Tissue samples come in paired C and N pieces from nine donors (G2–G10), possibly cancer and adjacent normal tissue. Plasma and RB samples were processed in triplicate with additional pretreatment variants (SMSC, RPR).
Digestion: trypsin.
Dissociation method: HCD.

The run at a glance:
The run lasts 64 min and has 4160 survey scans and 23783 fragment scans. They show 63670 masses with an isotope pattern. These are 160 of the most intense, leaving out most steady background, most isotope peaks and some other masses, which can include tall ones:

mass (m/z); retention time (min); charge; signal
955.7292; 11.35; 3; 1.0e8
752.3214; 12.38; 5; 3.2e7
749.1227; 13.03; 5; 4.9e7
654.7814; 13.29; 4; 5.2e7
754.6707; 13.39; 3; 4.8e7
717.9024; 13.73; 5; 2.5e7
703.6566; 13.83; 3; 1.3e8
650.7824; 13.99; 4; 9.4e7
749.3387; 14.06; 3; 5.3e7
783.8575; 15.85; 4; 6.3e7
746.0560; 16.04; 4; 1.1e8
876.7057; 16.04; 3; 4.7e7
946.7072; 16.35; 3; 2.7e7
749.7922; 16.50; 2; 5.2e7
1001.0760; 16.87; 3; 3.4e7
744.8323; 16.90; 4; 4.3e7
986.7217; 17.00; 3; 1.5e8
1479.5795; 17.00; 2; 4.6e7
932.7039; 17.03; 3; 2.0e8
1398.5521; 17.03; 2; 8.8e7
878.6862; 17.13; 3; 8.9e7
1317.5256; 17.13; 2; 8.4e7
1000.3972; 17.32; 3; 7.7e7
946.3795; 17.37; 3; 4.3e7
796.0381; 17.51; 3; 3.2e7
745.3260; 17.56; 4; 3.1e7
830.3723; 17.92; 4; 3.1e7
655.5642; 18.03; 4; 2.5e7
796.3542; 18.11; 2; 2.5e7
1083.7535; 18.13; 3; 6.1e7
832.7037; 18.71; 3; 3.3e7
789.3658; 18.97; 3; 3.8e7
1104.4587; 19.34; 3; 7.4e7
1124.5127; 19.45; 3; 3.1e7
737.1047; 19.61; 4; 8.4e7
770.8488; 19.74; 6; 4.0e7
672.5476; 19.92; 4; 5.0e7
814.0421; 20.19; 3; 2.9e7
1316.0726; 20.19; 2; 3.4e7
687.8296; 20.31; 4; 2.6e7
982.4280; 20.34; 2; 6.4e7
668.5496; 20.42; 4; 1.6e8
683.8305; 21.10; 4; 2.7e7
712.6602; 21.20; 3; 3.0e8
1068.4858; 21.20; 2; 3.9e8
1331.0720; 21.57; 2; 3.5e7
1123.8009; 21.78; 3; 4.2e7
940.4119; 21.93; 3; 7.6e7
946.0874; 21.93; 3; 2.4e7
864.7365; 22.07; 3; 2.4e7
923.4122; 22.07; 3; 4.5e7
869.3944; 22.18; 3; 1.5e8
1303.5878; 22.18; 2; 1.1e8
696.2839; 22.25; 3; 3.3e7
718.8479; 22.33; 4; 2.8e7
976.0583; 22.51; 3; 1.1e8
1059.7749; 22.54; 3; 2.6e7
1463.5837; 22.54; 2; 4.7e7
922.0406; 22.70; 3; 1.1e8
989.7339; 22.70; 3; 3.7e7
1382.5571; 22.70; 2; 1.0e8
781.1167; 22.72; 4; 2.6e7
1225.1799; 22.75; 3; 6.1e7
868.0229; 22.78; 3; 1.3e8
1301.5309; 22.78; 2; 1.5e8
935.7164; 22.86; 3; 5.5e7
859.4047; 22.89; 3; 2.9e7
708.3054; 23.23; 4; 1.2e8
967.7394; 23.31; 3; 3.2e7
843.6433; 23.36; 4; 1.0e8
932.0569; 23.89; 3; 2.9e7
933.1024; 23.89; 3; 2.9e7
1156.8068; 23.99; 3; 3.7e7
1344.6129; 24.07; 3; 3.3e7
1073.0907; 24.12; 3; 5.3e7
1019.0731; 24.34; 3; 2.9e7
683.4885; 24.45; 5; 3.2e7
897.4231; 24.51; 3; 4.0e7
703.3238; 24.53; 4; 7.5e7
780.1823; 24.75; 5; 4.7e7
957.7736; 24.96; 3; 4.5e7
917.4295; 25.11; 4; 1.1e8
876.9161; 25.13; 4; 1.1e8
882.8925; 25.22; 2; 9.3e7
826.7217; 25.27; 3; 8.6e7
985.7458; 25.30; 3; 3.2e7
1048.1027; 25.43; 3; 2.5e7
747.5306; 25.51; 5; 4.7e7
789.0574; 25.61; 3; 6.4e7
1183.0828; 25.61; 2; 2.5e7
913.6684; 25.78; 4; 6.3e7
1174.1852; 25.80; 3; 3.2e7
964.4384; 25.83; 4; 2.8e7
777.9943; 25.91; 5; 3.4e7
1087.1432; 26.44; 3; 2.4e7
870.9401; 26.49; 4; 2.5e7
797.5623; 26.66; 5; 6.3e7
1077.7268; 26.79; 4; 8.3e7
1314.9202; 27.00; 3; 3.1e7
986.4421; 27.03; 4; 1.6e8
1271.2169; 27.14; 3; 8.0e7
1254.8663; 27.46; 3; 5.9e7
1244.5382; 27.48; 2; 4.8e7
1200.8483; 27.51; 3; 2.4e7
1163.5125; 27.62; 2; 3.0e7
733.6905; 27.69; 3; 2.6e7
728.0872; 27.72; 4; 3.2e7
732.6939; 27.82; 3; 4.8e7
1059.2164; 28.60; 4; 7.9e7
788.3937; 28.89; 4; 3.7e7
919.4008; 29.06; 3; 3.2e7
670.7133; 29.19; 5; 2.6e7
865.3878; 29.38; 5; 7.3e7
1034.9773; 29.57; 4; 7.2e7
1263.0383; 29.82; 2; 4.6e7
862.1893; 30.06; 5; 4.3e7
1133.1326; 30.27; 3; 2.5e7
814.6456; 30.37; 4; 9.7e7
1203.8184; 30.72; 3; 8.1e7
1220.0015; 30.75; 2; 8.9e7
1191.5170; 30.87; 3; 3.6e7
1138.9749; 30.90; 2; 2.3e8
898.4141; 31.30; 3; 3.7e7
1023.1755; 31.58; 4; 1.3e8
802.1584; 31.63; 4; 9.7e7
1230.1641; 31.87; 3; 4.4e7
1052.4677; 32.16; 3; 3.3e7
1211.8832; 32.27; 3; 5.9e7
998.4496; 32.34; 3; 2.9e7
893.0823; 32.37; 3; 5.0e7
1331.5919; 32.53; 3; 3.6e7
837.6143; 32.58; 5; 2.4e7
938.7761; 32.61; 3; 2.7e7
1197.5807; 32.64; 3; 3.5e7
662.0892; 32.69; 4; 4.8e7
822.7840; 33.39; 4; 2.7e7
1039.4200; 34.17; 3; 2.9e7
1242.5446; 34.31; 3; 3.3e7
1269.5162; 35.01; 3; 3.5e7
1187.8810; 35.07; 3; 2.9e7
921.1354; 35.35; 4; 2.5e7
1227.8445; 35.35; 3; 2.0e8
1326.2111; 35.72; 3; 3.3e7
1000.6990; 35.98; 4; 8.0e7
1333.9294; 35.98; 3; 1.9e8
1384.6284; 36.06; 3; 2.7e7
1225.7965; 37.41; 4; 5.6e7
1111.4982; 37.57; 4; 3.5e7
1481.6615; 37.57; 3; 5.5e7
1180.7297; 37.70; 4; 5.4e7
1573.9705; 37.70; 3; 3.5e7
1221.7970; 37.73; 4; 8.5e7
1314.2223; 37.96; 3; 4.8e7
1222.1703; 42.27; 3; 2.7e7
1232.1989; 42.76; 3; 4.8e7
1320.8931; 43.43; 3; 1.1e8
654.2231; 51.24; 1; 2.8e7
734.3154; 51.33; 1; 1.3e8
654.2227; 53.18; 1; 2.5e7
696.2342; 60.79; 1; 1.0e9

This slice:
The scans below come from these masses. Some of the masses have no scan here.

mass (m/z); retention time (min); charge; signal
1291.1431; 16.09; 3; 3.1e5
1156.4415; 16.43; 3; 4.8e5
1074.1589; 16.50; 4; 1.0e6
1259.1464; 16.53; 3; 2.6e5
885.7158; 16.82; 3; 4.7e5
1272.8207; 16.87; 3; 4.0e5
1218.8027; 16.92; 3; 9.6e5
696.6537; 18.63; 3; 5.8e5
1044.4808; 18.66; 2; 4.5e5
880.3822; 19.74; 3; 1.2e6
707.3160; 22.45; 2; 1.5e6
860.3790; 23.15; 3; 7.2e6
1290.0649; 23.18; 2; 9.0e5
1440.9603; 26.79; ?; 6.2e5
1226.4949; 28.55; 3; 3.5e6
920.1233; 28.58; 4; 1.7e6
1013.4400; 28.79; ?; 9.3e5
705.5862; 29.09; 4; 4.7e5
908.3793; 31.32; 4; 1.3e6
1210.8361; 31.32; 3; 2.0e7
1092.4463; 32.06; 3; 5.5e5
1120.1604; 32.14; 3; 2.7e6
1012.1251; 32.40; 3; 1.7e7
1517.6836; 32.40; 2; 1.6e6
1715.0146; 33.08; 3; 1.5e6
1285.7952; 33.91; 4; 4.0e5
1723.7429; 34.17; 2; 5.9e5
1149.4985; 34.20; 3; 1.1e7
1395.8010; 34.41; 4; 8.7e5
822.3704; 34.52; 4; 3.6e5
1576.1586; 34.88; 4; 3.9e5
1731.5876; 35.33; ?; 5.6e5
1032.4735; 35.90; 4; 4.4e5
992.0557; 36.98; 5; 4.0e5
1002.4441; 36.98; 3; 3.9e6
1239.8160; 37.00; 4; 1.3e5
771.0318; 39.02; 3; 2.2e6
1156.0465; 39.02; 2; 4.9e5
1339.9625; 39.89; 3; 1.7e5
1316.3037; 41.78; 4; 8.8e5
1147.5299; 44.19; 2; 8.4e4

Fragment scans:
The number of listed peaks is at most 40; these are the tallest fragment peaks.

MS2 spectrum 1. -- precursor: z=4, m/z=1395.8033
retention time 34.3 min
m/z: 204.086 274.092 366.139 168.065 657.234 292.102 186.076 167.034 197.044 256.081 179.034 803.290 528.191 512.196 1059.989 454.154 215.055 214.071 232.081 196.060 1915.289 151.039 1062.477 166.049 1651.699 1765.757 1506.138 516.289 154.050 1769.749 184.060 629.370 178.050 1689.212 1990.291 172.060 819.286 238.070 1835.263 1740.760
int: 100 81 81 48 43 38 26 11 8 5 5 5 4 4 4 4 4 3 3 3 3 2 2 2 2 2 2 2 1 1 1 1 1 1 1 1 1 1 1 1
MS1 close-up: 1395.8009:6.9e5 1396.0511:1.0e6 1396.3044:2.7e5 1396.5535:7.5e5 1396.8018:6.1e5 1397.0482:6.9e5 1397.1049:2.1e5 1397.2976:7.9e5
Annotated peaks: no assignments
Match: not identified

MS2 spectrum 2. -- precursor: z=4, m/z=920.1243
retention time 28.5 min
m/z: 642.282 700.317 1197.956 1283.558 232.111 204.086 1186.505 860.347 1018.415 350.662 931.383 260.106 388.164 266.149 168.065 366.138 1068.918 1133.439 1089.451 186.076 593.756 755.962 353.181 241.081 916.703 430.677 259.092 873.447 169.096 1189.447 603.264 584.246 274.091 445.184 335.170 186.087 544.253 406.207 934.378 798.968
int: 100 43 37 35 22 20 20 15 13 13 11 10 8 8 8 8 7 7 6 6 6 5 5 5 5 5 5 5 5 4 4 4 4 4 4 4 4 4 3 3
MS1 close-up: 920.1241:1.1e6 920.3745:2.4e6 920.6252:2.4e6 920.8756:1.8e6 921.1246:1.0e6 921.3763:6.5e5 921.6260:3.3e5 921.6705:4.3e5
Annotated peaks: 603.264: y6; 700.317: y7 +P; 350.662: y7(2+); 860.347: y8 +C[+57.0215]; 430.677: y8(2+); 931.383: y9 +A; 1018.415: y10 +S; 1089.451: y11 +A; 1186.505: y12 +P; 593.756: y12(2+); 1283.558: y13 +P; 642.282: y13(2+); 260.106: b2 +C[+57.0215]V; 388.164: b3 +Q; 445.184: b4 +G; 544.253: b5 +V; 1068.918: b19(2+); 1133.439: b20(2+) +E; 1197.956: b21(2+) +E; 1189.447: b21-NH3(2+); 232.111: a2; 169.096: int PA; 186.087: int QG; 241.081: int EE-H2O; 259.092: int EE; 266.149: int PPA; 353.181: int PPAS; 584.246: int PPASAC[+57.0215]
Match: C[+57.0215]VQGVC[+57.0215]LC[+57.0215]HVGYGGEDC[+57.0215]GQEEPPASAC[+57.0215]PGGC[+57.0215]GPR (highly likely)

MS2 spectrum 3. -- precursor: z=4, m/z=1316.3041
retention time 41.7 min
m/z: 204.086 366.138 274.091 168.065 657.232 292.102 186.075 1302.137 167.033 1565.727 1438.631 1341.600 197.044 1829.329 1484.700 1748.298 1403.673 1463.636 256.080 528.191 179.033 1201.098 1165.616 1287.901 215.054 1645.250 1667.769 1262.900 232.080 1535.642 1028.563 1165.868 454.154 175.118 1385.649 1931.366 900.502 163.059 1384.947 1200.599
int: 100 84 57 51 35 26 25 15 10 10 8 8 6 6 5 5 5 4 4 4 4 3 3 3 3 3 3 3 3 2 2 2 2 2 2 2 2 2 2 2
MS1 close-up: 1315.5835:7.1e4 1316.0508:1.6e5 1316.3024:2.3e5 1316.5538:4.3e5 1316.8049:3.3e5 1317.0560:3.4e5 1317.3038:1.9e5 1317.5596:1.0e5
Annotated peaks: 175.118: y1 +R; 900.502: y7; 1028.563: y8 +Q; 1165.616: y9 +H; 168.065: HexNAc-2H2O; 186.075: HexNAc-H2O; 204.086: HexNAc; 274.091: NeuAc-H2O; 292.102: NeuAc; 366.138: HexHexNAc; 528.191: Hex2HexNAc; 657.232: HexHexNAcNeuAc; 1200.599: Y0(2+); 1302.137: Y1(2+); 1403.673: Y2(2+); 1484.700: Y3(2+); 1565.727: Y4(2+); 1201.098: Y0(2+) 13C
Match: FNLTETSEAEIHQSFQHLLR carrying about 2862 Da of N-glycan of unsettled composition (highly likely)

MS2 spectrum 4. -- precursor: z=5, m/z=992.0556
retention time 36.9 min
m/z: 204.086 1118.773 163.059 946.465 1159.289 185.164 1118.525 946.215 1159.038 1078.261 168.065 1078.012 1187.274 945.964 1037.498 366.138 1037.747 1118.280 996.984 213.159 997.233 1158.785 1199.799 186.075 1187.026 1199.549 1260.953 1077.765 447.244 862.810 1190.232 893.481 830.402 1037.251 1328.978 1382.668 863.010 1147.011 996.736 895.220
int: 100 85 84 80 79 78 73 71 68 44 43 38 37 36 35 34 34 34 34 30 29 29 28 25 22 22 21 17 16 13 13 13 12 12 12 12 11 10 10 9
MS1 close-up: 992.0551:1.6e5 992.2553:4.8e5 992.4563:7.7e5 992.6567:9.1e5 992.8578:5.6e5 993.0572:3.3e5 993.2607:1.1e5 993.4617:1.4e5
Annotated peaks: no assignments
Match: no reliable match

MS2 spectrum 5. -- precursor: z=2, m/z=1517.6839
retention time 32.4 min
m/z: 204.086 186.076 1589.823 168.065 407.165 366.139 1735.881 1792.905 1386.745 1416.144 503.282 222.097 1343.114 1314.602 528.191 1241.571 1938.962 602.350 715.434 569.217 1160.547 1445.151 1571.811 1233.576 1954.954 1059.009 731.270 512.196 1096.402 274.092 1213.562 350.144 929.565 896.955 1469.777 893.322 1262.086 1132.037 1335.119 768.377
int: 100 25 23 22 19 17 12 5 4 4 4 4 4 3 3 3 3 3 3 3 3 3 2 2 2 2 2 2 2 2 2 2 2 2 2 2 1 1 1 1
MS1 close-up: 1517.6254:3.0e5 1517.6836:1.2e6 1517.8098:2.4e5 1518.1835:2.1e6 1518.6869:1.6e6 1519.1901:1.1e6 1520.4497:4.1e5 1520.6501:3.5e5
Annotated peaks: 503.282: y4; 602.350: y5 +V; 715.434: y6 +L; 929.565: y8 +TL; 768.377: b7-NH3; 168.065: HexNAc-2H2O; 186.076: HexNAc-H2O; 204.086: HexNAc; 366.139: HexHexNAc; 512.196: HexHexNAcFuc; 528.191: Hex2HexNAc; 896.955: Y2(2+); 1059.009: Y4(2+); 1386.745: Y0; 1589.823: Y1; 1735.881: Y1+Fuc; 1792.905: Y2; 1938.962: Y2+Fuc; 1954.954: Y3
Match: EVN[+1647.6132]DTLLVNELK (highly likely)

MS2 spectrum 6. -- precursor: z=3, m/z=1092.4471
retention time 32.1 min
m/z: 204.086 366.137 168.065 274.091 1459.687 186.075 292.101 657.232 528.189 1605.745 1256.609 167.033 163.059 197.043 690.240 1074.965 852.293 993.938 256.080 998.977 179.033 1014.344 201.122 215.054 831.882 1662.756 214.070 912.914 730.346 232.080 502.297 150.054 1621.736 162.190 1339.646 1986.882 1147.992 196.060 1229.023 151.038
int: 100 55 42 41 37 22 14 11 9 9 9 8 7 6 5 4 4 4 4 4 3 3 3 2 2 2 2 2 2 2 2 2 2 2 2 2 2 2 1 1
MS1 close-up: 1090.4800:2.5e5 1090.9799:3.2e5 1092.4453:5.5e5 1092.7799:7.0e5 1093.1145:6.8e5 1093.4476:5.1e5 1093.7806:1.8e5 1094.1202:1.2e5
Annotated peaks: no assignments
Match: unassigned

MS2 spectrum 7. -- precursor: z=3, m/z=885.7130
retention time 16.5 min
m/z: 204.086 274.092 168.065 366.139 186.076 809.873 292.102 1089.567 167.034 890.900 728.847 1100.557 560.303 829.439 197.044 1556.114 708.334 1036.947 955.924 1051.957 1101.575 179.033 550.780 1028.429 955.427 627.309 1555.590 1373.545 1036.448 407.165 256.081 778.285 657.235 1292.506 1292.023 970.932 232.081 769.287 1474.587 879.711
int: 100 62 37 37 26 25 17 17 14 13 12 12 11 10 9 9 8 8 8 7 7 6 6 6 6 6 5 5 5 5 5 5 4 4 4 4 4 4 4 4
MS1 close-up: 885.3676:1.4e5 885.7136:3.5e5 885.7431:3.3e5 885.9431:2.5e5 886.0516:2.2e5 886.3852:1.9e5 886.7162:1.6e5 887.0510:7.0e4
Annotated peaks: 560.303: y6; 829.439: y9 +PAT; 1100.557: y12 +PSS; 550.780: y12(2+); 778.285: b15(2+); 769.287: b15-H2O(2+); 879.711: parent-H2O(3+)
Match: SSSSASQSNHSC[+57.0215]TSM[+15.9949]PSSPATPASGTK (about even)

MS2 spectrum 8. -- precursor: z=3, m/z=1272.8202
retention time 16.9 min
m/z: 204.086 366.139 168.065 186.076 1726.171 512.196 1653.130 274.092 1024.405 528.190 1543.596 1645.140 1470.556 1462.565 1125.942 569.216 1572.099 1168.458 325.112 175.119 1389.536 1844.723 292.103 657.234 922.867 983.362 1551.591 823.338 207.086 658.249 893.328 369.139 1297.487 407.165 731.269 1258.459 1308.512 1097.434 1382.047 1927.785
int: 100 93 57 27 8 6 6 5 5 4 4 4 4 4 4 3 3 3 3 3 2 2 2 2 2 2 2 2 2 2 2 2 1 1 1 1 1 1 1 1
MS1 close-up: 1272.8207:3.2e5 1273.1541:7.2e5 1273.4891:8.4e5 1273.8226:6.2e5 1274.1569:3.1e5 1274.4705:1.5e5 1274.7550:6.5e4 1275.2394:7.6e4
Annotated peaks: 175.119: y1 +R; 823.338: y7; 983.362: y8 +C[+57.0215]; 1168.458: y10 +GQ; 1297.487: y11 +E; 168.065: HexNAc-2H2O; 186.076: HexNAc-H2O; 204.086: HexNAc; 366.139: HexHexNAc; 512.196: HexHexNAcFuc; 528.190: Hex2HexNAc; 922.867: Y0(2+); 1024.405: Y1(2+); 1097.434: Y1+Fuc(2+); 1125.942: Y2(2+); 1844.723: Y0
Match: FANNTEGQC[+57.0215]GTC[+57.0215]TNDR, glycosylated (about 1972 Da of glycan, composition uncertain) (highly likely)

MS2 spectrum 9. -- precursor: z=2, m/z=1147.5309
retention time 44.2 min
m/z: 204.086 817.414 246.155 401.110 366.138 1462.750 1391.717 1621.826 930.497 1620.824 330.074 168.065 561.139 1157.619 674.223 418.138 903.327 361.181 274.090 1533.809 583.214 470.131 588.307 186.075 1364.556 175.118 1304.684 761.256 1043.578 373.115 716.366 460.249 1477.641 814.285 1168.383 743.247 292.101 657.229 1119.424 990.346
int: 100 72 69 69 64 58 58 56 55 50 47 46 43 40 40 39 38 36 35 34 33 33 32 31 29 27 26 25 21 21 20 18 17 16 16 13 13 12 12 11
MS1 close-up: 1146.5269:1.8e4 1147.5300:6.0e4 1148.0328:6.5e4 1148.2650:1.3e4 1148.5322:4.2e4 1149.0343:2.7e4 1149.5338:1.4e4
Annotated peaks: 175.118: y1 +R; 246.155: y2 +A; 361.181: y3 +D; 460.249: y4 +V; 588.307: y5 +Q; 716.366: y6 +Q; 817.414: y7 +T; 930.497: y8 +I; 1043.578: y9 +I; 1157.619: y10 +N; 1304.684: y11 +F; 1391.717: y12 +S; 1462.750: y13 +A; 1533.809: y14 +A; 1620.824: y15 +S; 330.074: b3 +C[+39.9949]EG; 401.110: b4 +A; 561.139: b5 +C[+57.0215]; 674.223: b6 +I; 761.256: b7 +S; 903.327: b9 +AA; 1364.556: b13; 1477.641: b14 +I; 743.247: b7-H2O; 814.285: b8-H2O; 1119.424: b11-H2O; 373.115: a4; 418.138: int EGAC[+57.0215]; 1621.826: y15 13C
Match: C[+39.9949]EGAC[+57.0215]ISAASFNIITQQVDAR (more likely than not)

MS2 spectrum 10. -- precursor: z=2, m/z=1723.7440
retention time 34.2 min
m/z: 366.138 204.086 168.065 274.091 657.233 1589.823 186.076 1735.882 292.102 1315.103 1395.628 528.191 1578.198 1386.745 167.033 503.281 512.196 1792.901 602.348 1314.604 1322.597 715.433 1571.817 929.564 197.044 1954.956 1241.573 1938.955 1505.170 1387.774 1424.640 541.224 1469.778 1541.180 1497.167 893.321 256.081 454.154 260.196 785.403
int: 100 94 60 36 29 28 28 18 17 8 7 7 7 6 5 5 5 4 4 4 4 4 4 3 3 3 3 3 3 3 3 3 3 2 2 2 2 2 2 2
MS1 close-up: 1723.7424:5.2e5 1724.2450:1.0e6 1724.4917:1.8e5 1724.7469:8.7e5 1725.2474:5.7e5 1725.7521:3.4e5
Annotated peaks: 260.196: y2 +LK; 503.281: y4 +NE; 602.348: y5 +V; 715.433: y6 +L; 929.564: y8 +TL; 785.403: b7; 541.224: b5-H2O; 168.065: HexNAc-2H2O; 186.076: HexNAc-H2O; 204.086: HexNAc; 274.091: NeuAc-H2O; 292.102: NeuAc; 366.138: HexHexNAc; 512.196: HexHexNAcFuc; 528.191: Hex2HexNAc; 657.233: HexHexNAcNeuAc; 1386.745: Y0; 1589.823: Y1; 1735.882: Y1+Fuc; 1792.901: Y2; 1938.955: Y2+Fuc; 1954.956: Y3
Match: EVN[+2059.7349]DTLLVNELK (highly likely)

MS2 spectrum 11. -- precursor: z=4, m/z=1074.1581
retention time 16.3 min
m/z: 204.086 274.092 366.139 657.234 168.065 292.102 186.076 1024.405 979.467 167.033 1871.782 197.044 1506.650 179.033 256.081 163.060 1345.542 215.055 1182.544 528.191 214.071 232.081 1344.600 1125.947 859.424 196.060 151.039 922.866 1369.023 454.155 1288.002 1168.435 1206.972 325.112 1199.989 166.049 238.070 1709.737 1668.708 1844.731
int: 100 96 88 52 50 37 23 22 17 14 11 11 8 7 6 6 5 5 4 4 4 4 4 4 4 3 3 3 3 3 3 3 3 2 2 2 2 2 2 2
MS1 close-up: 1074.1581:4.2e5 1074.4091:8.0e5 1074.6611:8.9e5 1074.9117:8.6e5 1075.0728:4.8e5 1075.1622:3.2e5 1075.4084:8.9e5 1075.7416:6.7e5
Annotated peaks: no assignments
Match: none found

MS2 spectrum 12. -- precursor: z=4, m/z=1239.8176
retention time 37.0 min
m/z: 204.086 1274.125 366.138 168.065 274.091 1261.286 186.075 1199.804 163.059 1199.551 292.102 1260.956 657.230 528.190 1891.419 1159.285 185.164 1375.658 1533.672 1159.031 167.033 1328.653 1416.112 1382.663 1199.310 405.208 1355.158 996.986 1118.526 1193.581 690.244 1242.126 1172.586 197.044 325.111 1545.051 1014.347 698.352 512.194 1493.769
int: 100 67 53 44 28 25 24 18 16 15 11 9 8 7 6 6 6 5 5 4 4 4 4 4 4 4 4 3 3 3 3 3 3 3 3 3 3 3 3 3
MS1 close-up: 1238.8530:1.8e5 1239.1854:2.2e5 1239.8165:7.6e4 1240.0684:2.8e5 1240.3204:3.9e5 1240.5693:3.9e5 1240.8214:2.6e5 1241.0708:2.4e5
Annotated peaks: no assignments
Match: none found

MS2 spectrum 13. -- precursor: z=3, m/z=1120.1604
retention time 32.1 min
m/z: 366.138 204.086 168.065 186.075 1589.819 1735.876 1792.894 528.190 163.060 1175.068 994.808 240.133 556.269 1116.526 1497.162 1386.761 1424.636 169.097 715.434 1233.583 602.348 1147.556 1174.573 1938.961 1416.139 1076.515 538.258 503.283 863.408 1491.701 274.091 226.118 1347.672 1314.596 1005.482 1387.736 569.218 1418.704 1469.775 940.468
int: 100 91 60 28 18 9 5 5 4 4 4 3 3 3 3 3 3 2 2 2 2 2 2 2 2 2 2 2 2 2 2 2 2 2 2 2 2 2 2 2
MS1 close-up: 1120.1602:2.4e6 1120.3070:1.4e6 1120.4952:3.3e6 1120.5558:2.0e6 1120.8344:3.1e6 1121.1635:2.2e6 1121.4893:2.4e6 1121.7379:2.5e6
Annotated peaks: 503.283: y4; 602.348: y5 +V; 715.434: y6 +L; 168.065: HexNAc-2H2O; 186.075: HexNAc-H2O; 204.086: HexNAc; 366.138: HexHexNAc; 528.190: Hex2HexNAc; 1386.761: Y0; 1589.819: Y1; 1735.876: Y1+Fuc; 1792.894: Y2; 1938.961: Y2+Fuc
Match: EVN[+1971.7189]DTLLVNELK (highly likely)

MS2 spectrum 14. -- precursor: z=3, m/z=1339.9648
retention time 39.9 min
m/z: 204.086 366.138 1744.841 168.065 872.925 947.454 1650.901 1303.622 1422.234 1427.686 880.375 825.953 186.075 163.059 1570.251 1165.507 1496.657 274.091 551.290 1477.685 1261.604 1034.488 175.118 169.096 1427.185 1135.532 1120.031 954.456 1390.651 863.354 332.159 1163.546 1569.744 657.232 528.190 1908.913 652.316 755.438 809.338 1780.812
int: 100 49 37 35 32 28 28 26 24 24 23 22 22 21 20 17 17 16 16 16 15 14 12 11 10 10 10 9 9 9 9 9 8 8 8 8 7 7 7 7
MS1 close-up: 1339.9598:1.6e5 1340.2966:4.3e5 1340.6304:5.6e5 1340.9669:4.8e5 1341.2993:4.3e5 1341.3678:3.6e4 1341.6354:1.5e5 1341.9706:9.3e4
Annotated peaks: 175.118: y1 +R; 551.290: y5; 947.454: y9; 1034.488: y10 +S; 1135.532: y11 +T; 1303.622: y13 +PA; 652.316: y13(2+); 1390.651: y14 +S; 1477.685: y15 +S; 1744.841: y18 +PGL; 872.925: y18(2+); 954.456: y19(2+) +Y; 1120.031: y22(2+) +PAY; 1163.546: y23(2+) +S; 1261.604: y25(2+) +PV; 1427.185: y28(2+) +PSF; 1569.744: y31(2+) +PST; 809.338: b8; 880.375: b9 +A; 1165.507: b12 +PST; 1496.657: b15 +PSF; 863.354: b9-NH3; 169.096: int AP; 332.159: int PSF; 1427.686: y28(2+) 13C; 1570.251: y31(2+) 13C
Match: QSSASGYQAPSTPSFPVSPAYYPGLSSPATSPSPDSAAFR (highly likely)

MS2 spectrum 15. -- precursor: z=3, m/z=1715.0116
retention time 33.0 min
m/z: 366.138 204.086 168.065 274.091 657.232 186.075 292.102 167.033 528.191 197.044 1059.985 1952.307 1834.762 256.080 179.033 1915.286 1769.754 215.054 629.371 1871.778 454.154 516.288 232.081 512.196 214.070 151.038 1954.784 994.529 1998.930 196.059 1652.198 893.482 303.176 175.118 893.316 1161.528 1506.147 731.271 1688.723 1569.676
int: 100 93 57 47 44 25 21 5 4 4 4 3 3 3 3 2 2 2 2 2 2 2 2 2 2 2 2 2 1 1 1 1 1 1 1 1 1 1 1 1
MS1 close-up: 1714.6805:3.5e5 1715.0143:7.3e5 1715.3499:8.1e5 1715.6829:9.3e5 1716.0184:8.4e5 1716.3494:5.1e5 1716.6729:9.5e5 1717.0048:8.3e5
Annotated peaks: 175.118: y1 +R; 303.176: y2 +Q; 516.288: y4 +NV; 629.371: y5 +L; 893.482: y7 +TY; 994.529: y8 +T; 168.065: HexNAc-2H2O; 186.075: HexNAc-H2O; 204.086: HexNAc; 274.091: NeuAc-H2O; 292.102: NeuAc; 366.138: HexHexNAc; 512.196: HexHexNAcFuc; 528.191: Hex2HexNAc; 657.232: HexHexNAcNeuAc; 1059.985: Y1(2+); 1161.528: Y2(2+)
Match: QDQC[+57.0215]IYNTTYLNVQR carrying about 3227 Da of N-glycan of unsettled composition (highly likely)

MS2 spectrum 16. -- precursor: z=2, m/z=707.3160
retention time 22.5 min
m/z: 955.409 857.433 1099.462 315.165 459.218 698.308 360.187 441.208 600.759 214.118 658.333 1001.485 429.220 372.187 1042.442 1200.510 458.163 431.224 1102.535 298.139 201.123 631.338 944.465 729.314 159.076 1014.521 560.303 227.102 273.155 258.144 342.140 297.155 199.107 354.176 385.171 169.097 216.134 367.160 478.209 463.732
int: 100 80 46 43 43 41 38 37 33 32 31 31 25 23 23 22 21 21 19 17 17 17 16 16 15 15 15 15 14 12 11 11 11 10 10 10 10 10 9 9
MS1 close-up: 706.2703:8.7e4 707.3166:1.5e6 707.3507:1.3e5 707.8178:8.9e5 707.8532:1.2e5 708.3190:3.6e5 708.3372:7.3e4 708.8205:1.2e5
Annotated peaks: 458.163: y4; 729.314: y7 +ASI; 955.409: y9 +PE; 478.209: y9(2+); 1042.442: y10 +S; 1099.462: y11 +G; 1200.510: y12 +T; 600.759: y12(2+); 214.118: b3 +GGV; 315.165: b4 +T; 372.187: b5 +G; 459.218: b6 +S; 216.134: y2-H3PO4; 273.155: y3-H3PO4; 360.187: y4-H3PO4; 560.303: y6-H3PO4; 631.338: y7-H3PO4; 857.433: y9-H3PO4; 429.220: y9-H3PO4(2+); 944.465: y10-H3PO4; 1001.485: y11-H3PO4; 1102.535: y12-H3PO4; 297.155: b4-H2O; 354.176: b5-H2O; 441.208: b6-H2O; 431.224: a6; 698.308: parent-H2O(2+); 159.076: int TG; 199.107: int PE-CO; 201.123: int VT; 227.102: int PE; 258.144: int GVT; 298.139: int PEA; 385.171: int SPEA
Match: GGVTGSPEASISGS[+79.9663]K (highly likely)

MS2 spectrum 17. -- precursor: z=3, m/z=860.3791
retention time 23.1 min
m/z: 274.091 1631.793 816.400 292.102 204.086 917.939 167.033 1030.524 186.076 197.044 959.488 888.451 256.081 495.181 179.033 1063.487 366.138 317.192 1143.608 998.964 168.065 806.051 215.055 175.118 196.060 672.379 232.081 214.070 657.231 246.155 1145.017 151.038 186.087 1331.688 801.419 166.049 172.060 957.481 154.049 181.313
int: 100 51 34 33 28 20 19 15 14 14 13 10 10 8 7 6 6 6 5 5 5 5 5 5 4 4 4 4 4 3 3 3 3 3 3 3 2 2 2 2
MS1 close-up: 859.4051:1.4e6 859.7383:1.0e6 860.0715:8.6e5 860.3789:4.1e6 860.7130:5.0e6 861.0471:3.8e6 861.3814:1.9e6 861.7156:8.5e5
Annotated peaks: 175.118: y1 +R; 246.155: y2 +A; 317.192: y3 +A; 672.379: y6 +QQV; 801.419: y7 +E; 888.451: y8 +S; 959.488: y9 +A; 1030.524: y10 +A; 1143.608: y11 +I; 1331.688: y13 +ST; 186.087: b2 +GQ; 168.065: HexNAc-2H2O; 186.076: HexNAc-H2O; 204.086: HexNAc; 274.091: NeuAc-H2O; 292.102: NeuAc; 366.138: HexHexNAc; 657.231: HexHexNAcNeuAc; 816.400: Y0(2+); 917.939: Y1(2+); 1631.793: Y0
Match: GQDSTIAASEQQVAAR, carrying O-linked sugar of composition HexNAc1Hex1NeuAc2 (+947.323 Da) at an undetermined site (highly likely)

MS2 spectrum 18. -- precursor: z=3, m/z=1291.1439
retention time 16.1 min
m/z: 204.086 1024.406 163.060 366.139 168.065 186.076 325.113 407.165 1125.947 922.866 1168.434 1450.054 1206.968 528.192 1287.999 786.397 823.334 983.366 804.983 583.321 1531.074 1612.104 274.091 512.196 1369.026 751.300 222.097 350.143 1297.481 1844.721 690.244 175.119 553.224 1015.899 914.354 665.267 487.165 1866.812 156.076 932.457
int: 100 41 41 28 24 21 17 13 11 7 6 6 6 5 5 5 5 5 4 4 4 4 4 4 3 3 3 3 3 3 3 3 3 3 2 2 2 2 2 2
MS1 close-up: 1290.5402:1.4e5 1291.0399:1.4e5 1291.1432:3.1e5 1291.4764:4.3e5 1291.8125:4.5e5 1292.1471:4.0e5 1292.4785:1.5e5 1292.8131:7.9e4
Annotated peaks: 175.119: y1 +R; 665.267: y5; 823.334: y7 +GT; 983.366: y8 +C[+57.0215]; 1168.434: y10 +GQ; 1297.481: y11 +E; 168.065: HexNAc-2H2O; 186.076: HexNAc-H2O; 204.086: HexNAc; 366.139: HexHexNAc; 528.192: Hex2HexNAc; 804.983: Y3(3+); 922.866: Y0(2+); 1024.406: Y1(2+); 1125.947: Y2(2+); 1206.968: Y3(2+); 1287.999: Y4(2+); 1369.026: Y5(2+); 1844.721: Y0
Match: FANNTEGQC[+57.0215]GTC[+57.0215]TNDR, glycosylated (about 2027 Da of glycan, composition uncertain) (highly likely)

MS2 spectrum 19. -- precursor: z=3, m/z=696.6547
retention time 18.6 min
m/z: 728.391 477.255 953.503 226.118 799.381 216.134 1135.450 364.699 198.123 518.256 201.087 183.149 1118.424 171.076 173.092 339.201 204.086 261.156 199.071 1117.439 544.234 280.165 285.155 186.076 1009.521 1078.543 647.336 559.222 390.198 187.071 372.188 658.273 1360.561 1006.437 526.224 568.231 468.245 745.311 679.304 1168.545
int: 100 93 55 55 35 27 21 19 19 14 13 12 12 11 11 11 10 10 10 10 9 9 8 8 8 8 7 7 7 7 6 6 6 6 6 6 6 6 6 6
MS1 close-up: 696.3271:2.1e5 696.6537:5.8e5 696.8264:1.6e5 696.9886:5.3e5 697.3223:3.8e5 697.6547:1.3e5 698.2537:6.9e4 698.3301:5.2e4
Annotated peaks: 261.156: y2 +NK; 390.198: y3 +E; 518.256: y4 +Q; 728.391: y6 +PI; 364.699: y6(2+); 953.503: y8 +PQ; 477.255: y8(2+); 201.087: b2 +AE; 544.234: b5 +NTQ; 658.273: b6 +N; 745.311: b7 +S; 1135.450: b11; 1360.561: b13 +PQ; 372.188: y3-H2O; 468.245: y8-H2O(2+); 526.224: b5-H2O; 1117.439: b11-H2O; 1118.424: b11-NH3; 173.092: a2; 198.123: int PQ-CO; 226.118: int PQ; 339.201: int QPI
Match: AENTQNSSSSEPQPIQENK (almost certain)

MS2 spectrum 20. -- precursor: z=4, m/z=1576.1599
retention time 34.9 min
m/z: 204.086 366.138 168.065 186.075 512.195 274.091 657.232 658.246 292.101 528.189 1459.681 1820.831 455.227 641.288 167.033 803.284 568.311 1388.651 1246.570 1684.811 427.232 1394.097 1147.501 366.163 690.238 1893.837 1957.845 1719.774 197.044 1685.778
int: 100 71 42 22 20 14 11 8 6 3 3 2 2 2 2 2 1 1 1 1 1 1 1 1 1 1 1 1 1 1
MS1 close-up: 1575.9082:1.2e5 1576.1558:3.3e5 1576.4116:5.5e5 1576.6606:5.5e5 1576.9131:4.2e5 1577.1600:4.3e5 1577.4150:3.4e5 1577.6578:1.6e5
Annotated peaks: no assignments
Match: unknown

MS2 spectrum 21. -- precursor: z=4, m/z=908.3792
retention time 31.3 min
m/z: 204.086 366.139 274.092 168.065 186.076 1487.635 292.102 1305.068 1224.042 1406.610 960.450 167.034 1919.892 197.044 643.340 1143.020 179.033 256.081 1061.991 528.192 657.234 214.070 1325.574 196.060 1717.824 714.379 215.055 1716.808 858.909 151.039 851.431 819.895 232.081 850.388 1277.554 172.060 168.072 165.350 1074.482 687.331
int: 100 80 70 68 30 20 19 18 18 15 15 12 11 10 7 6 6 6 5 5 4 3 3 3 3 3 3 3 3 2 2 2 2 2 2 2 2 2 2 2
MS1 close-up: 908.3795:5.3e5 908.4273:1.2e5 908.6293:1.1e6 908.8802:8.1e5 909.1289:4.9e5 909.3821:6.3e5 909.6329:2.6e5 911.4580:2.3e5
Annotated peaks: 643.340: y6; 714.379: y7 +A; 851.431: y8 +H; 1074.482: b9; 1325.574: b12-NH3; 168.065: HexNAc-2H2O; 186.076: HexNAc-H2O; 204.086: HexNAc; 274.092: NeuAc-H2O; 292.102: NeuAc; 366.139: HexHexNAc; 528.192: Hex2HexNAc; 657.234: HexHexNAcNeuAc; 858.909: Y0(2+); 960.450: Y1(2+); 1061.991: Y2(2+); 1143.020: Y3(2+); 1224.042: Y4(2+); 1305.068: Y5(2+); 1716.808: Y0; 1919.892: Y1; 1717.824: Y0 13C
Match: SFMVN[+1913.6770]WTHAPGNVEK (highly likely)

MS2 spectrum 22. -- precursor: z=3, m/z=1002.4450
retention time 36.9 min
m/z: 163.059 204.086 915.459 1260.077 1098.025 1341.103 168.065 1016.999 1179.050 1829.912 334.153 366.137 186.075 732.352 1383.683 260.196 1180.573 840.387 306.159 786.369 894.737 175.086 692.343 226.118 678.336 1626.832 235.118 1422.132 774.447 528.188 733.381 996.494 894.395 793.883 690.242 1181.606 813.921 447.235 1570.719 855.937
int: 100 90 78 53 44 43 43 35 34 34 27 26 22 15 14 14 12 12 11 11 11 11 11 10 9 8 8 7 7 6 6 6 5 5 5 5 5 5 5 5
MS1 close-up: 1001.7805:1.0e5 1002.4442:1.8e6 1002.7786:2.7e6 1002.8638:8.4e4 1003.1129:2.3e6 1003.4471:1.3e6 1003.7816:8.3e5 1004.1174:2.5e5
Annotated peaks: 260.196: y2 +LK; 733.381: y6; 334.153: b2 +FW; 447.235: b3 +L; 732.352: b12-NH3(2+); 306.159: a2; 168.065: HexNAc-2H2O; 186.075: HexNAc-H2O; 204.086: HexNAc; 366.137: HexHexNAc; 528.188: Hex2HexNAc; 678.336: Y2(3+); 786.369: Y4(3+); 813.921: Y0(2+); 840.387: Y5(3+); 915.459: Y1(2+); 1016.999: Y2(2+); 1098.025: Y3(2+); 1179.050: Y4(2+); 1260.077: Y5(2+); 1626.832: Y0; 1829.912: Y1; 235.118: int PH
Match: FWLPHN[+1378.4757]VTWADLK (highly likely)

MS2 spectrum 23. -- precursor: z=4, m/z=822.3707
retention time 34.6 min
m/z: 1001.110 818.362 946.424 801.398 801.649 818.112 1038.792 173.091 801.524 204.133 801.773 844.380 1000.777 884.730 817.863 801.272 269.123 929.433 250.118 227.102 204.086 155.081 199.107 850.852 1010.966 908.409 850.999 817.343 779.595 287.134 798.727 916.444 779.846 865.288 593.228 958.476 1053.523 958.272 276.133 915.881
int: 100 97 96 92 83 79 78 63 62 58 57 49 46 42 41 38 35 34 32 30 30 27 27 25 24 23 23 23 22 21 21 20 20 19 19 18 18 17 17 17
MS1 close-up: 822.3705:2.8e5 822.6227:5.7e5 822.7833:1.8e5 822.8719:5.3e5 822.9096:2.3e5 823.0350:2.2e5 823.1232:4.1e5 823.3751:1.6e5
Annotated peaks: 204.133: y2 +GK; 593.228: y5 +C[+57.0215]ND; 844.380: y13(2+); 929.433: y15(2+) +GI; 1010.966: y16(2+) +Y; 884.730: y22(3+); 908.409: y23(3+) +A; 946.424: y24(3+) +N; 1000.777: y25(3+) +Y; 1038.792: y26(3+) +N; 173.091: b2 +AT; 287.134: b3 +N; 155.081: b2-H2O; 269.123: b3-H2O; 817.863: parent-H2O(4+); 818.112: parent-NH3(4+); 276.133: int FQ; 818.362: parent-NH3(4+) 13C; 1001.110: y25(3+) 13C
Match: ATNYNAGDRSTDYGIFQINSRYWC[+57.0215]NDGK (highly likely)

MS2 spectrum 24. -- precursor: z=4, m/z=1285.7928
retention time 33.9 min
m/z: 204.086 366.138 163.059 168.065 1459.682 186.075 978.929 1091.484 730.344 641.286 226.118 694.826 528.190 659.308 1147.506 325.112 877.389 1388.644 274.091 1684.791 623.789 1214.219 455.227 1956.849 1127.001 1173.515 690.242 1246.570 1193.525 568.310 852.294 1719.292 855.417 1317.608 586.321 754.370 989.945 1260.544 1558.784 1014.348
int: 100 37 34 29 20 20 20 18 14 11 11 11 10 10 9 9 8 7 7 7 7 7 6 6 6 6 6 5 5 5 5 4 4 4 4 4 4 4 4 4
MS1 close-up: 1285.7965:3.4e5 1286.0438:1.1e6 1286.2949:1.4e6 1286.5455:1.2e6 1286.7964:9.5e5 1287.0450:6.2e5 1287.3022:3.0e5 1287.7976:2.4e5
Annotated peaks: 641.286: y5; 754.370: y6 +L; 855.417: y7 +T; 1173.515: y10 +SC[+57.0215]A; 1260.544: y11 +S; 877.389: y16(2+); 989.945: y18(2+) +PQ; 586.321: b5; 1147.506: b10; 1246.570: b11 +V; 1317.608: b12 +A; 1388.644: b13 +A; 1459.682: b14 +A; 1684.791: b16 +PQ; 455.227: b4-H2O; 568.310: b5-H2O; 168.065: HexNAc-2H2O; 186.075: HexNAc-H2O; 204.086: HexNAc; 366.138: HexHexNAc; 528.190: Hex2HexNAc; 1214.219: Y1(3+); 1719.292: Y0(2+); 226.118: int PQ
Match: EPFVLSC[+57.0215]QADVAAAPQPGPQNSSC[+57.0215]ATLSEYSR, glycosylated (about 1703 Da of glycan, composition uncertain) (highly likely)

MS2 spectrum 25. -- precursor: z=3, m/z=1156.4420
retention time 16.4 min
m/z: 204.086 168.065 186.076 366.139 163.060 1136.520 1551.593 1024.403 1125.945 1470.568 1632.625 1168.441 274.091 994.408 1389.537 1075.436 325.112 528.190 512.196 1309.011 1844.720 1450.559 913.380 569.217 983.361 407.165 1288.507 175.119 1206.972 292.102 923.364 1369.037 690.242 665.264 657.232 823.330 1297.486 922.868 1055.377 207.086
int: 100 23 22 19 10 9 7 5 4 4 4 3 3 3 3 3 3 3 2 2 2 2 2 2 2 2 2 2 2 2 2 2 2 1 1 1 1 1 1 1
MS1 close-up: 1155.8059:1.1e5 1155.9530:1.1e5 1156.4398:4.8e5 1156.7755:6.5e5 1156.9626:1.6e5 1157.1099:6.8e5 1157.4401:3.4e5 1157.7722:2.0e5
Annotated peaks: 175.119: y1 +R; 665.264: y5; 823.330: y7 +GT; 983.361: y8 +C[+57.0215]; 1168.441: y10 +GQ; 1297.486: y11 +E; 168.065: HexNAc-2H2O; 186.076: HexNAc-H2O; 204.086: HexNAc; 366.139: HexHexNAc; 528.190: Hex2HexNAc; 922.868: Y0(2+); 1024.403: Y1(2+); 1125.945: Y2(2+); 1206.972: Y3(2+); 1844.720: Y0; 923.364: Y0(2+) 13C
Match: FANNTEGQC[+57.0215]GTC[+57.0215]TNDR carrying about 1623 Da of N-glycan of unsettled composition (highly likely)

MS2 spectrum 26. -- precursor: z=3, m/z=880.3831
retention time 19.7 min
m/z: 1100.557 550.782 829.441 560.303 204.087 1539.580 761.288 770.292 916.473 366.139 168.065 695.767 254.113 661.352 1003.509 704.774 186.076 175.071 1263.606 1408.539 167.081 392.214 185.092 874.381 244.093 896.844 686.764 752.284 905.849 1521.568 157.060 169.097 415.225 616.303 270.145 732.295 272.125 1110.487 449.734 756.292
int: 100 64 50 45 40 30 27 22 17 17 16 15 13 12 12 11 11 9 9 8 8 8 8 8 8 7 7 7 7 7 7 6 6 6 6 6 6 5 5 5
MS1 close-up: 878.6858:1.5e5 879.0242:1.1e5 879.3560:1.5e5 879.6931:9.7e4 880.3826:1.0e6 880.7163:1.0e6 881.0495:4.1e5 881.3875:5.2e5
Annotated peaks: 392.214: y4; 560.303: y6 +PA; 661.352: y7 +T; 829.441: y9 +PA; 415.225: y9(2+); 916.473: y10 +S; 1003.509: y11 +S; 1100.557: y12 +P; 550.782: y12(2+); 616.303: y13(2+) +M; 1110.487: y22(2+); 175.071: b2 +SS; 1408.539: b14; 704.774: b14(2+); 1539.580: b15 +M; 770.292: b15(2+); 905.849: b18(2+) +PSS; 449.734: y10-H2O(2+); 157.060: b2-H2O; 244.093: b3-H2O; 695.767: b14-H2O(2+); 1521.568: b15-H2O; 761.288: b15-H2O(2+); 896.844: b18-H2O(2+); 874.381: parent-H2O(3+); 167.081: int PS-H2O; 169.097: int PA; 185.092: int PS; 254.113: int PSS-H2O; 270.145: int PAT; 272.125: int PSS
Match: SSSSASQSNHSC[+57.0215]TSMPSSPATPASGTK (highly likely)

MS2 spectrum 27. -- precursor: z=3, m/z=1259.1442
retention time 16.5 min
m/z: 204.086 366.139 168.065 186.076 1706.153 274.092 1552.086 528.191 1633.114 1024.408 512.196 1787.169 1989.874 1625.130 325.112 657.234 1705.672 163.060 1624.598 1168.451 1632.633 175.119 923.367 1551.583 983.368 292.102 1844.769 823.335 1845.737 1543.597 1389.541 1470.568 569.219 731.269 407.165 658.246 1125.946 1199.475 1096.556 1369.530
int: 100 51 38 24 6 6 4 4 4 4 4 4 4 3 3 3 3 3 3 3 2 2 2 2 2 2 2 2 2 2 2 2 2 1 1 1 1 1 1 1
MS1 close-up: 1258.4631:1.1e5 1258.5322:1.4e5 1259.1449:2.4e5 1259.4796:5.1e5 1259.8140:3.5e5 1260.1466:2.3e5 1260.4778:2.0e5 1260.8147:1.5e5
Annotated peaks: 175.119: y1 +R; 823.335: y7; 983.368: y8 +C[+57.0215]; 1168.451: y10 +GQ; 168.065: HexNAc-2H2O; 186.076: HexNAc-H2O; 204.086: HexNAc; 366.139: HexHexNAc; 512.196: HexHexNAcFuc; 528.191: Hex2HexNAc; 1024.408: Y1(2+); 1125.946: Y2(2+)
Match: FANNTEGQC[+57.0215]GTC[+57.0215]TNDR plus an N-glycan near 1931 Da; its composition is open (highly likely)

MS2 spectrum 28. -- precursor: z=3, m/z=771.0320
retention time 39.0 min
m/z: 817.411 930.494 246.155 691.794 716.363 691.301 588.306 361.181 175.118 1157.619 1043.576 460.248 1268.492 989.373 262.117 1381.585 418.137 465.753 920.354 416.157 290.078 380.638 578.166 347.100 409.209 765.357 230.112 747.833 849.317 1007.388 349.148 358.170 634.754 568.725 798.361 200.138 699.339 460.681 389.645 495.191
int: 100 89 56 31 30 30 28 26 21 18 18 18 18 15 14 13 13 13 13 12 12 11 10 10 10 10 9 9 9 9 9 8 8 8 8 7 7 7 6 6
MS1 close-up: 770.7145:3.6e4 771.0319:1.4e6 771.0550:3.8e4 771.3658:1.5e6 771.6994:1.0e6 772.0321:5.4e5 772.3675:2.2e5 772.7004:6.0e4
Annotated peaks: 175.118: y1 +R; 246.155: y2 +A; 361.181: y3 +D; 460.248: y4 +V; 588.306: y5 +Q; 716.363: y6 +Q; 817.411: y7 +T; 409.209: y7(2+); 930.494: y8 +I; 465.753: y8(2+); 1043.576: y9 +I; 1157.619: y10 +N; 290.078: b2 +C[+57.0215]E; 347.100: b3 +G; 418.137: b4 +A; 578.166: b5 +C[+57.0215]; 849.317: b8 +ISA; 920.354: b9 +A; 1007.388: b10 +S; 1268.492: b12 +FN; 1381.585: b13 +I; 699.339: y6-NH3; 989.373: b10-H2O; 765.357: parent-NH3(3+); 230.112: int TQ; 262.117: int FN; 349.148: int SFN; 358.170: int TQQ
Match: C[+57.0215]EGAC[+57.0215]ISAASFNIITQQVDAR (almost certain)

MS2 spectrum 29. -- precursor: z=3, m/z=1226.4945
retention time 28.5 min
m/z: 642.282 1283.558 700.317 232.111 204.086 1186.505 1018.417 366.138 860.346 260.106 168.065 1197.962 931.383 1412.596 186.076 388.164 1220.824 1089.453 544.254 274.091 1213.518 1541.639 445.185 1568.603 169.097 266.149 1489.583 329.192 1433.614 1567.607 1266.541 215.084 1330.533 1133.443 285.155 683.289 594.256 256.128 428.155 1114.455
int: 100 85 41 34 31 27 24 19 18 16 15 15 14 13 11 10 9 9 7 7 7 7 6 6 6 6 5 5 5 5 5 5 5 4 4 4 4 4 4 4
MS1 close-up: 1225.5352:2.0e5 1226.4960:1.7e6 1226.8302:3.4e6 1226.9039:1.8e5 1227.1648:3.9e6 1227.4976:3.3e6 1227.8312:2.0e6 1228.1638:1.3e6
Same neutral mass as scan 2, in a different charge state and at about the same time. Recurring here: scan 2's y7, y8, y9, y10, y11, y12, y13 and y13(2+).
Annotated peaks: 329.192: y3 +GPR; 700.317: y7; 860.346: y8 +C[+57.0215]; 931.383: y9 +A; 1018.417: y10 +S; 1089.453: y11 +A; 1186.505: y12 +P; 1283.558: y13 +P; 642.282: y13(2+); 1412.596: y14 +E; 1541.639: y15 +E; 1567.607: y29(2+); 260.106: b2 +C[+57.0215]V; 388.164: b3 +Q; 445.185: b4 +G; 544.254: b5 +V; 1114.455: b9; 1213.518: b10 +V; 1433.614: b12 +GY; 1133.443: b20(2+); 1197.962: b21(2+) +E; 1330.533: b24(2+) +PPA; 1489.583: b27(2+) +SAC[+57.0215]; 683.289: y7-NH3; 1266.541: y13-NH3; 428.155: b4-NH3; 232.111: a2; 1220.824: parent-NH3(3+); 169.097: int PA; 256.128: int PAS; 266.149: int PPA; 285.155: int VQG
Match: C[+57.0215]VQGVC[+57.0215]LC[+57.0215]HVGYGGEDC[+57.0215]GQEEPPASAC[+57.0215]PGGC[+57.0215]GPR (almost certain)

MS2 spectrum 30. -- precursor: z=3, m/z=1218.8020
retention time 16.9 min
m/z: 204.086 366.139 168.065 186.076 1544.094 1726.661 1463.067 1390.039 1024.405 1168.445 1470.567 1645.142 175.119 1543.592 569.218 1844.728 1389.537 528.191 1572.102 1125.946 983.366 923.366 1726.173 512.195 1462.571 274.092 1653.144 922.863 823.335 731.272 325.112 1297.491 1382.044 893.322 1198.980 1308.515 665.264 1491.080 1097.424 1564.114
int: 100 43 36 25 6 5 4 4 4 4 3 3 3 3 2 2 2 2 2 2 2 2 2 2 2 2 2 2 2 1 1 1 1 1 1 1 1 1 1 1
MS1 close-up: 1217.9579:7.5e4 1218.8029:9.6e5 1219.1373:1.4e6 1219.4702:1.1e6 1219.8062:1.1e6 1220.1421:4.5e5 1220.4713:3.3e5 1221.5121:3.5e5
Annotated peaks: 175.119: y1 +R; 665.264: y5; 823.335: y7 +GT; 983.366: y8 +C[+57.0215]; 1168.445: y10 +GQ; 1297.491: y11 +E; 168.065: HexNAc-2H2O; 186.076: HexNAc-H2O; 204.086: HexNAc; 366.139: HexHexNAc; 512.195: HexHexNAcFuc; 528.191: Hex2HexNAc; 922.863: Y0(2+); 1024.405: Y1(2+); 1125.946: Y2(2+); 1198.980: Y2+Fuc(2+); 1844.728: Y0; 923.366: Y0(2+) 13C
Match: FAN[+1809.6661]NTEGQC[+57.0215]GTC[+57.0215]TNDR (highly likely)

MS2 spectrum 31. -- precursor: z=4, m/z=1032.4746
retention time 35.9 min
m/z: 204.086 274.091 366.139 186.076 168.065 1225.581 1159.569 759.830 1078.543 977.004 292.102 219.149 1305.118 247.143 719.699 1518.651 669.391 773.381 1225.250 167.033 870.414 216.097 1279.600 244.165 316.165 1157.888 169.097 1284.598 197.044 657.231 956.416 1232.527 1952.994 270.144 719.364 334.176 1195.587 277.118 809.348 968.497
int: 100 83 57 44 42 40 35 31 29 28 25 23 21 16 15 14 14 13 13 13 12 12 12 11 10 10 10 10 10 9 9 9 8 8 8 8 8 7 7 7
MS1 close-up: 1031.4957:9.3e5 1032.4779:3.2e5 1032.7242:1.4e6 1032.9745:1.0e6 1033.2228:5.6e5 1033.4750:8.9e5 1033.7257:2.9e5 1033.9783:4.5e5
Annotated peaks: no assignments
Match: no peptide assigned

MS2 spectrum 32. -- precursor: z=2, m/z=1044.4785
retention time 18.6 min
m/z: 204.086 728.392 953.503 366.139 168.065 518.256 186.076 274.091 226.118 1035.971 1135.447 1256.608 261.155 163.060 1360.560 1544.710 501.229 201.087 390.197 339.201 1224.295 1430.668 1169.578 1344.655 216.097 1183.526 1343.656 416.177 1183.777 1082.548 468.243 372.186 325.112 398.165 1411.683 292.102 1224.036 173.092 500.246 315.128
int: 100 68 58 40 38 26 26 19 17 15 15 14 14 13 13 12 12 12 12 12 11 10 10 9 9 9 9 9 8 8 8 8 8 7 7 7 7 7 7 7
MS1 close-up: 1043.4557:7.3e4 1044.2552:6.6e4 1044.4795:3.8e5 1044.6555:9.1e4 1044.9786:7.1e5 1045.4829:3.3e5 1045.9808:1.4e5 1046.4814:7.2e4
The same neutral mass as scan 19, at another charge and at about the same time. Recurring here: that scan's b2, b11, b13, y2, y3, y4, y6 and y8.
Annotated peaks: 261.155: y2 +NK; 390.197: y3 +E; 518.256: y4 +Q; 728.392: y6 +PI; 953.503: y8 +PQ; 1082.548: y9 +E; 1169.578: y10 +S; 1256.608: y11 +S; 1430.668: y13 +SS; 1544.710: y14 +N; 201.087: b2 +AE; 315.128: b3 +N; 416.177: b4 +T; 1135.447: b11; 1360.560: b13 +PQ; 372.186: y3-H2O; 500.246: y4-H2O; 501.229: y4-NH3; 398.165: b4-H2O; 173.092: a2; 1035.971: parent-NH3(2+); 216.097: int NT; 226.118: int PQ; 339.201: int QPI; 468.243: int PIQE
Match: AENTQNSSSSEPQPIQENK (almost certain)

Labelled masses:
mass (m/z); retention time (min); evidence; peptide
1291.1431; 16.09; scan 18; FANNTEGQC[+57.0215]GTC[+57.0215]TNDR with an N-glycan of about 2027 Da, composition not settled
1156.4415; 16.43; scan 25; FANNTEGQC[+57.0215]GTC[+57.0215]TNDR carrying about 1623 Da of N-glycan of unsettled composition
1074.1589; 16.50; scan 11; unknown
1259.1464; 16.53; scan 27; FANNTEGQC[+57.0215]GTC[+57.0215]TNDR, glycosylated (about 1931 Da of glycan, composition uncertain)
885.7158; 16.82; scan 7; SSSSASQSNHSC[+57.0215]TSM[+15.9949]PSSPATPASGTK (uncertain)
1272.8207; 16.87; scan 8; FANNTEGQC[+57.0215]GTC[+57.0215]TNDR plus an N-glycan near 1972 Da; its composition is open
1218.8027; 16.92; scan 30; FAN[+1809.6661]NTEGQC[+57.0215]GTC[+57.0215]TNDR
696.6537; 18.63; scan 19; AENTQNSSSSEPQPIQENK
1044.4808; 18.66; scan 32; AENTQNSSSSEPQPIQENK
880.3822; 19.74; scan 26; SSSSASQSNHSC[+57.0215]TSMPSSPATPASGTK
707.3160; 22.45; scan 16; GGVTGSPEASISGS[+79.9663]K
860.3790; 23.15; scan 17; GQDSTIAASEQQVAAR, carrying O-linked sugar of composition HexNAc1Hex1NeuAc2 (+947.323 Da) at an undetermined site
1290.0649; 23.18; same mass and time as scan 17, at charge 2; GQDSTIAASEQQVAAR with O-linked sugar of composition HexNAc1Hex1NeuAc2 (+947.323 Da); the site is not settled
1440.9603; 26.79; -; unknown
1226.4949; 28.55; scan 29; C[+57.0215]VQGVC[+57.0215]LC[+57.0215]HVGYGGEDC[+57.0215]GQEEPPASAC[+57.0215]PGGC[+57.0215]GPR
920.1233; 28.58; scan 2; C[+57.0215]VQGVC[+57.0215]LC[+57.0215]HVGYGGEDC[+57.0215]GQEEPPASAC[+57.0215]PGGC[+57.0215]GPR
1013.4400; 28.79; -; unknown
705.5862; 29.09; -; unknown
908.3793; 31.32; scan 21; SFMVN[+1913.6770]WTHAPGNVEK
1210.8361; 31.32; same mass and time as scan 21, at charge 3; SFMVN[+1913.6770]WTHAPGNVEK
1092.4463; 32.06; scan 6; unknown
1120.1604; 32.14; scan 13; EVN[+1971.7189]DTLLVNELK
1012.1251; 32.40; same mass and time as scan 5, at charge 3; EVN[+1647.6132]DTLLVNELK
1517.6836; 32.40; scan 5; EVN[+1647.6132]DTLLVNELK
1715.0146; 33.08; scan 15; QDQC[+57.0215]IYNTTYLNVQR with an N-glycan of about 3227 Da, composition not settled
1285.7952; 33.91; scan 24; EPFVLSC[+57.0215]QADVAAAPQPGPQNSSC[+57.0215]ATLSEYSR with an N-glycan of about 1703 Da, composition not settled
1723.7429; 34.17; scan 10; EVN[+2059.7349]DTLLVNELK
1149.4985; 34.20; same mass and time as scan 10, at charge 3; EVN[+2059.7349]DTLLVNELK
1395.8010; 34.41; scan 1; unknown
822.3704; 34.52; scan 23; ATNYNAGDRSTDYGIFQINSRYWC[+57.0215]NDGK
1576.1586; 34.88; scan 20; unknown
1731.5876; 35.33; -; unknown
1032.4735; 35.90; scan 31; unknown
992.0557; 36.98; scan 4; unknown
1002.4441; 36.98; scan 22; FWLPHN[+1378.4757]VTWADLK
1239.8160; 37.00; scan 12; unknown
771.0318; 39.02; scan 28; C[+57.0215]EGAC[+57.0215]ISAASFNIITQQVDAR
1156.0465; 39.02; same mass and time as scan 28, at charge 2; C[+57.0215]EGAC[+57.0215]ISAASFNIITQQVDAR
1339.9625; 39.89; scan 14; QSSASGYQAPSTPSFPVSPAYYPGLSSPATSPSPDSAAFR
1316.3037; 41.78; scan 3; FNLTETSEAEIHQSFQHLLR carrying about 2862 Da of N-glycan of unsettled composition
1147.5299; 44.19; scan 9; C[+39.9949]EGAC[+57.0215]ISAASFNIITQQVDAR (uncertain)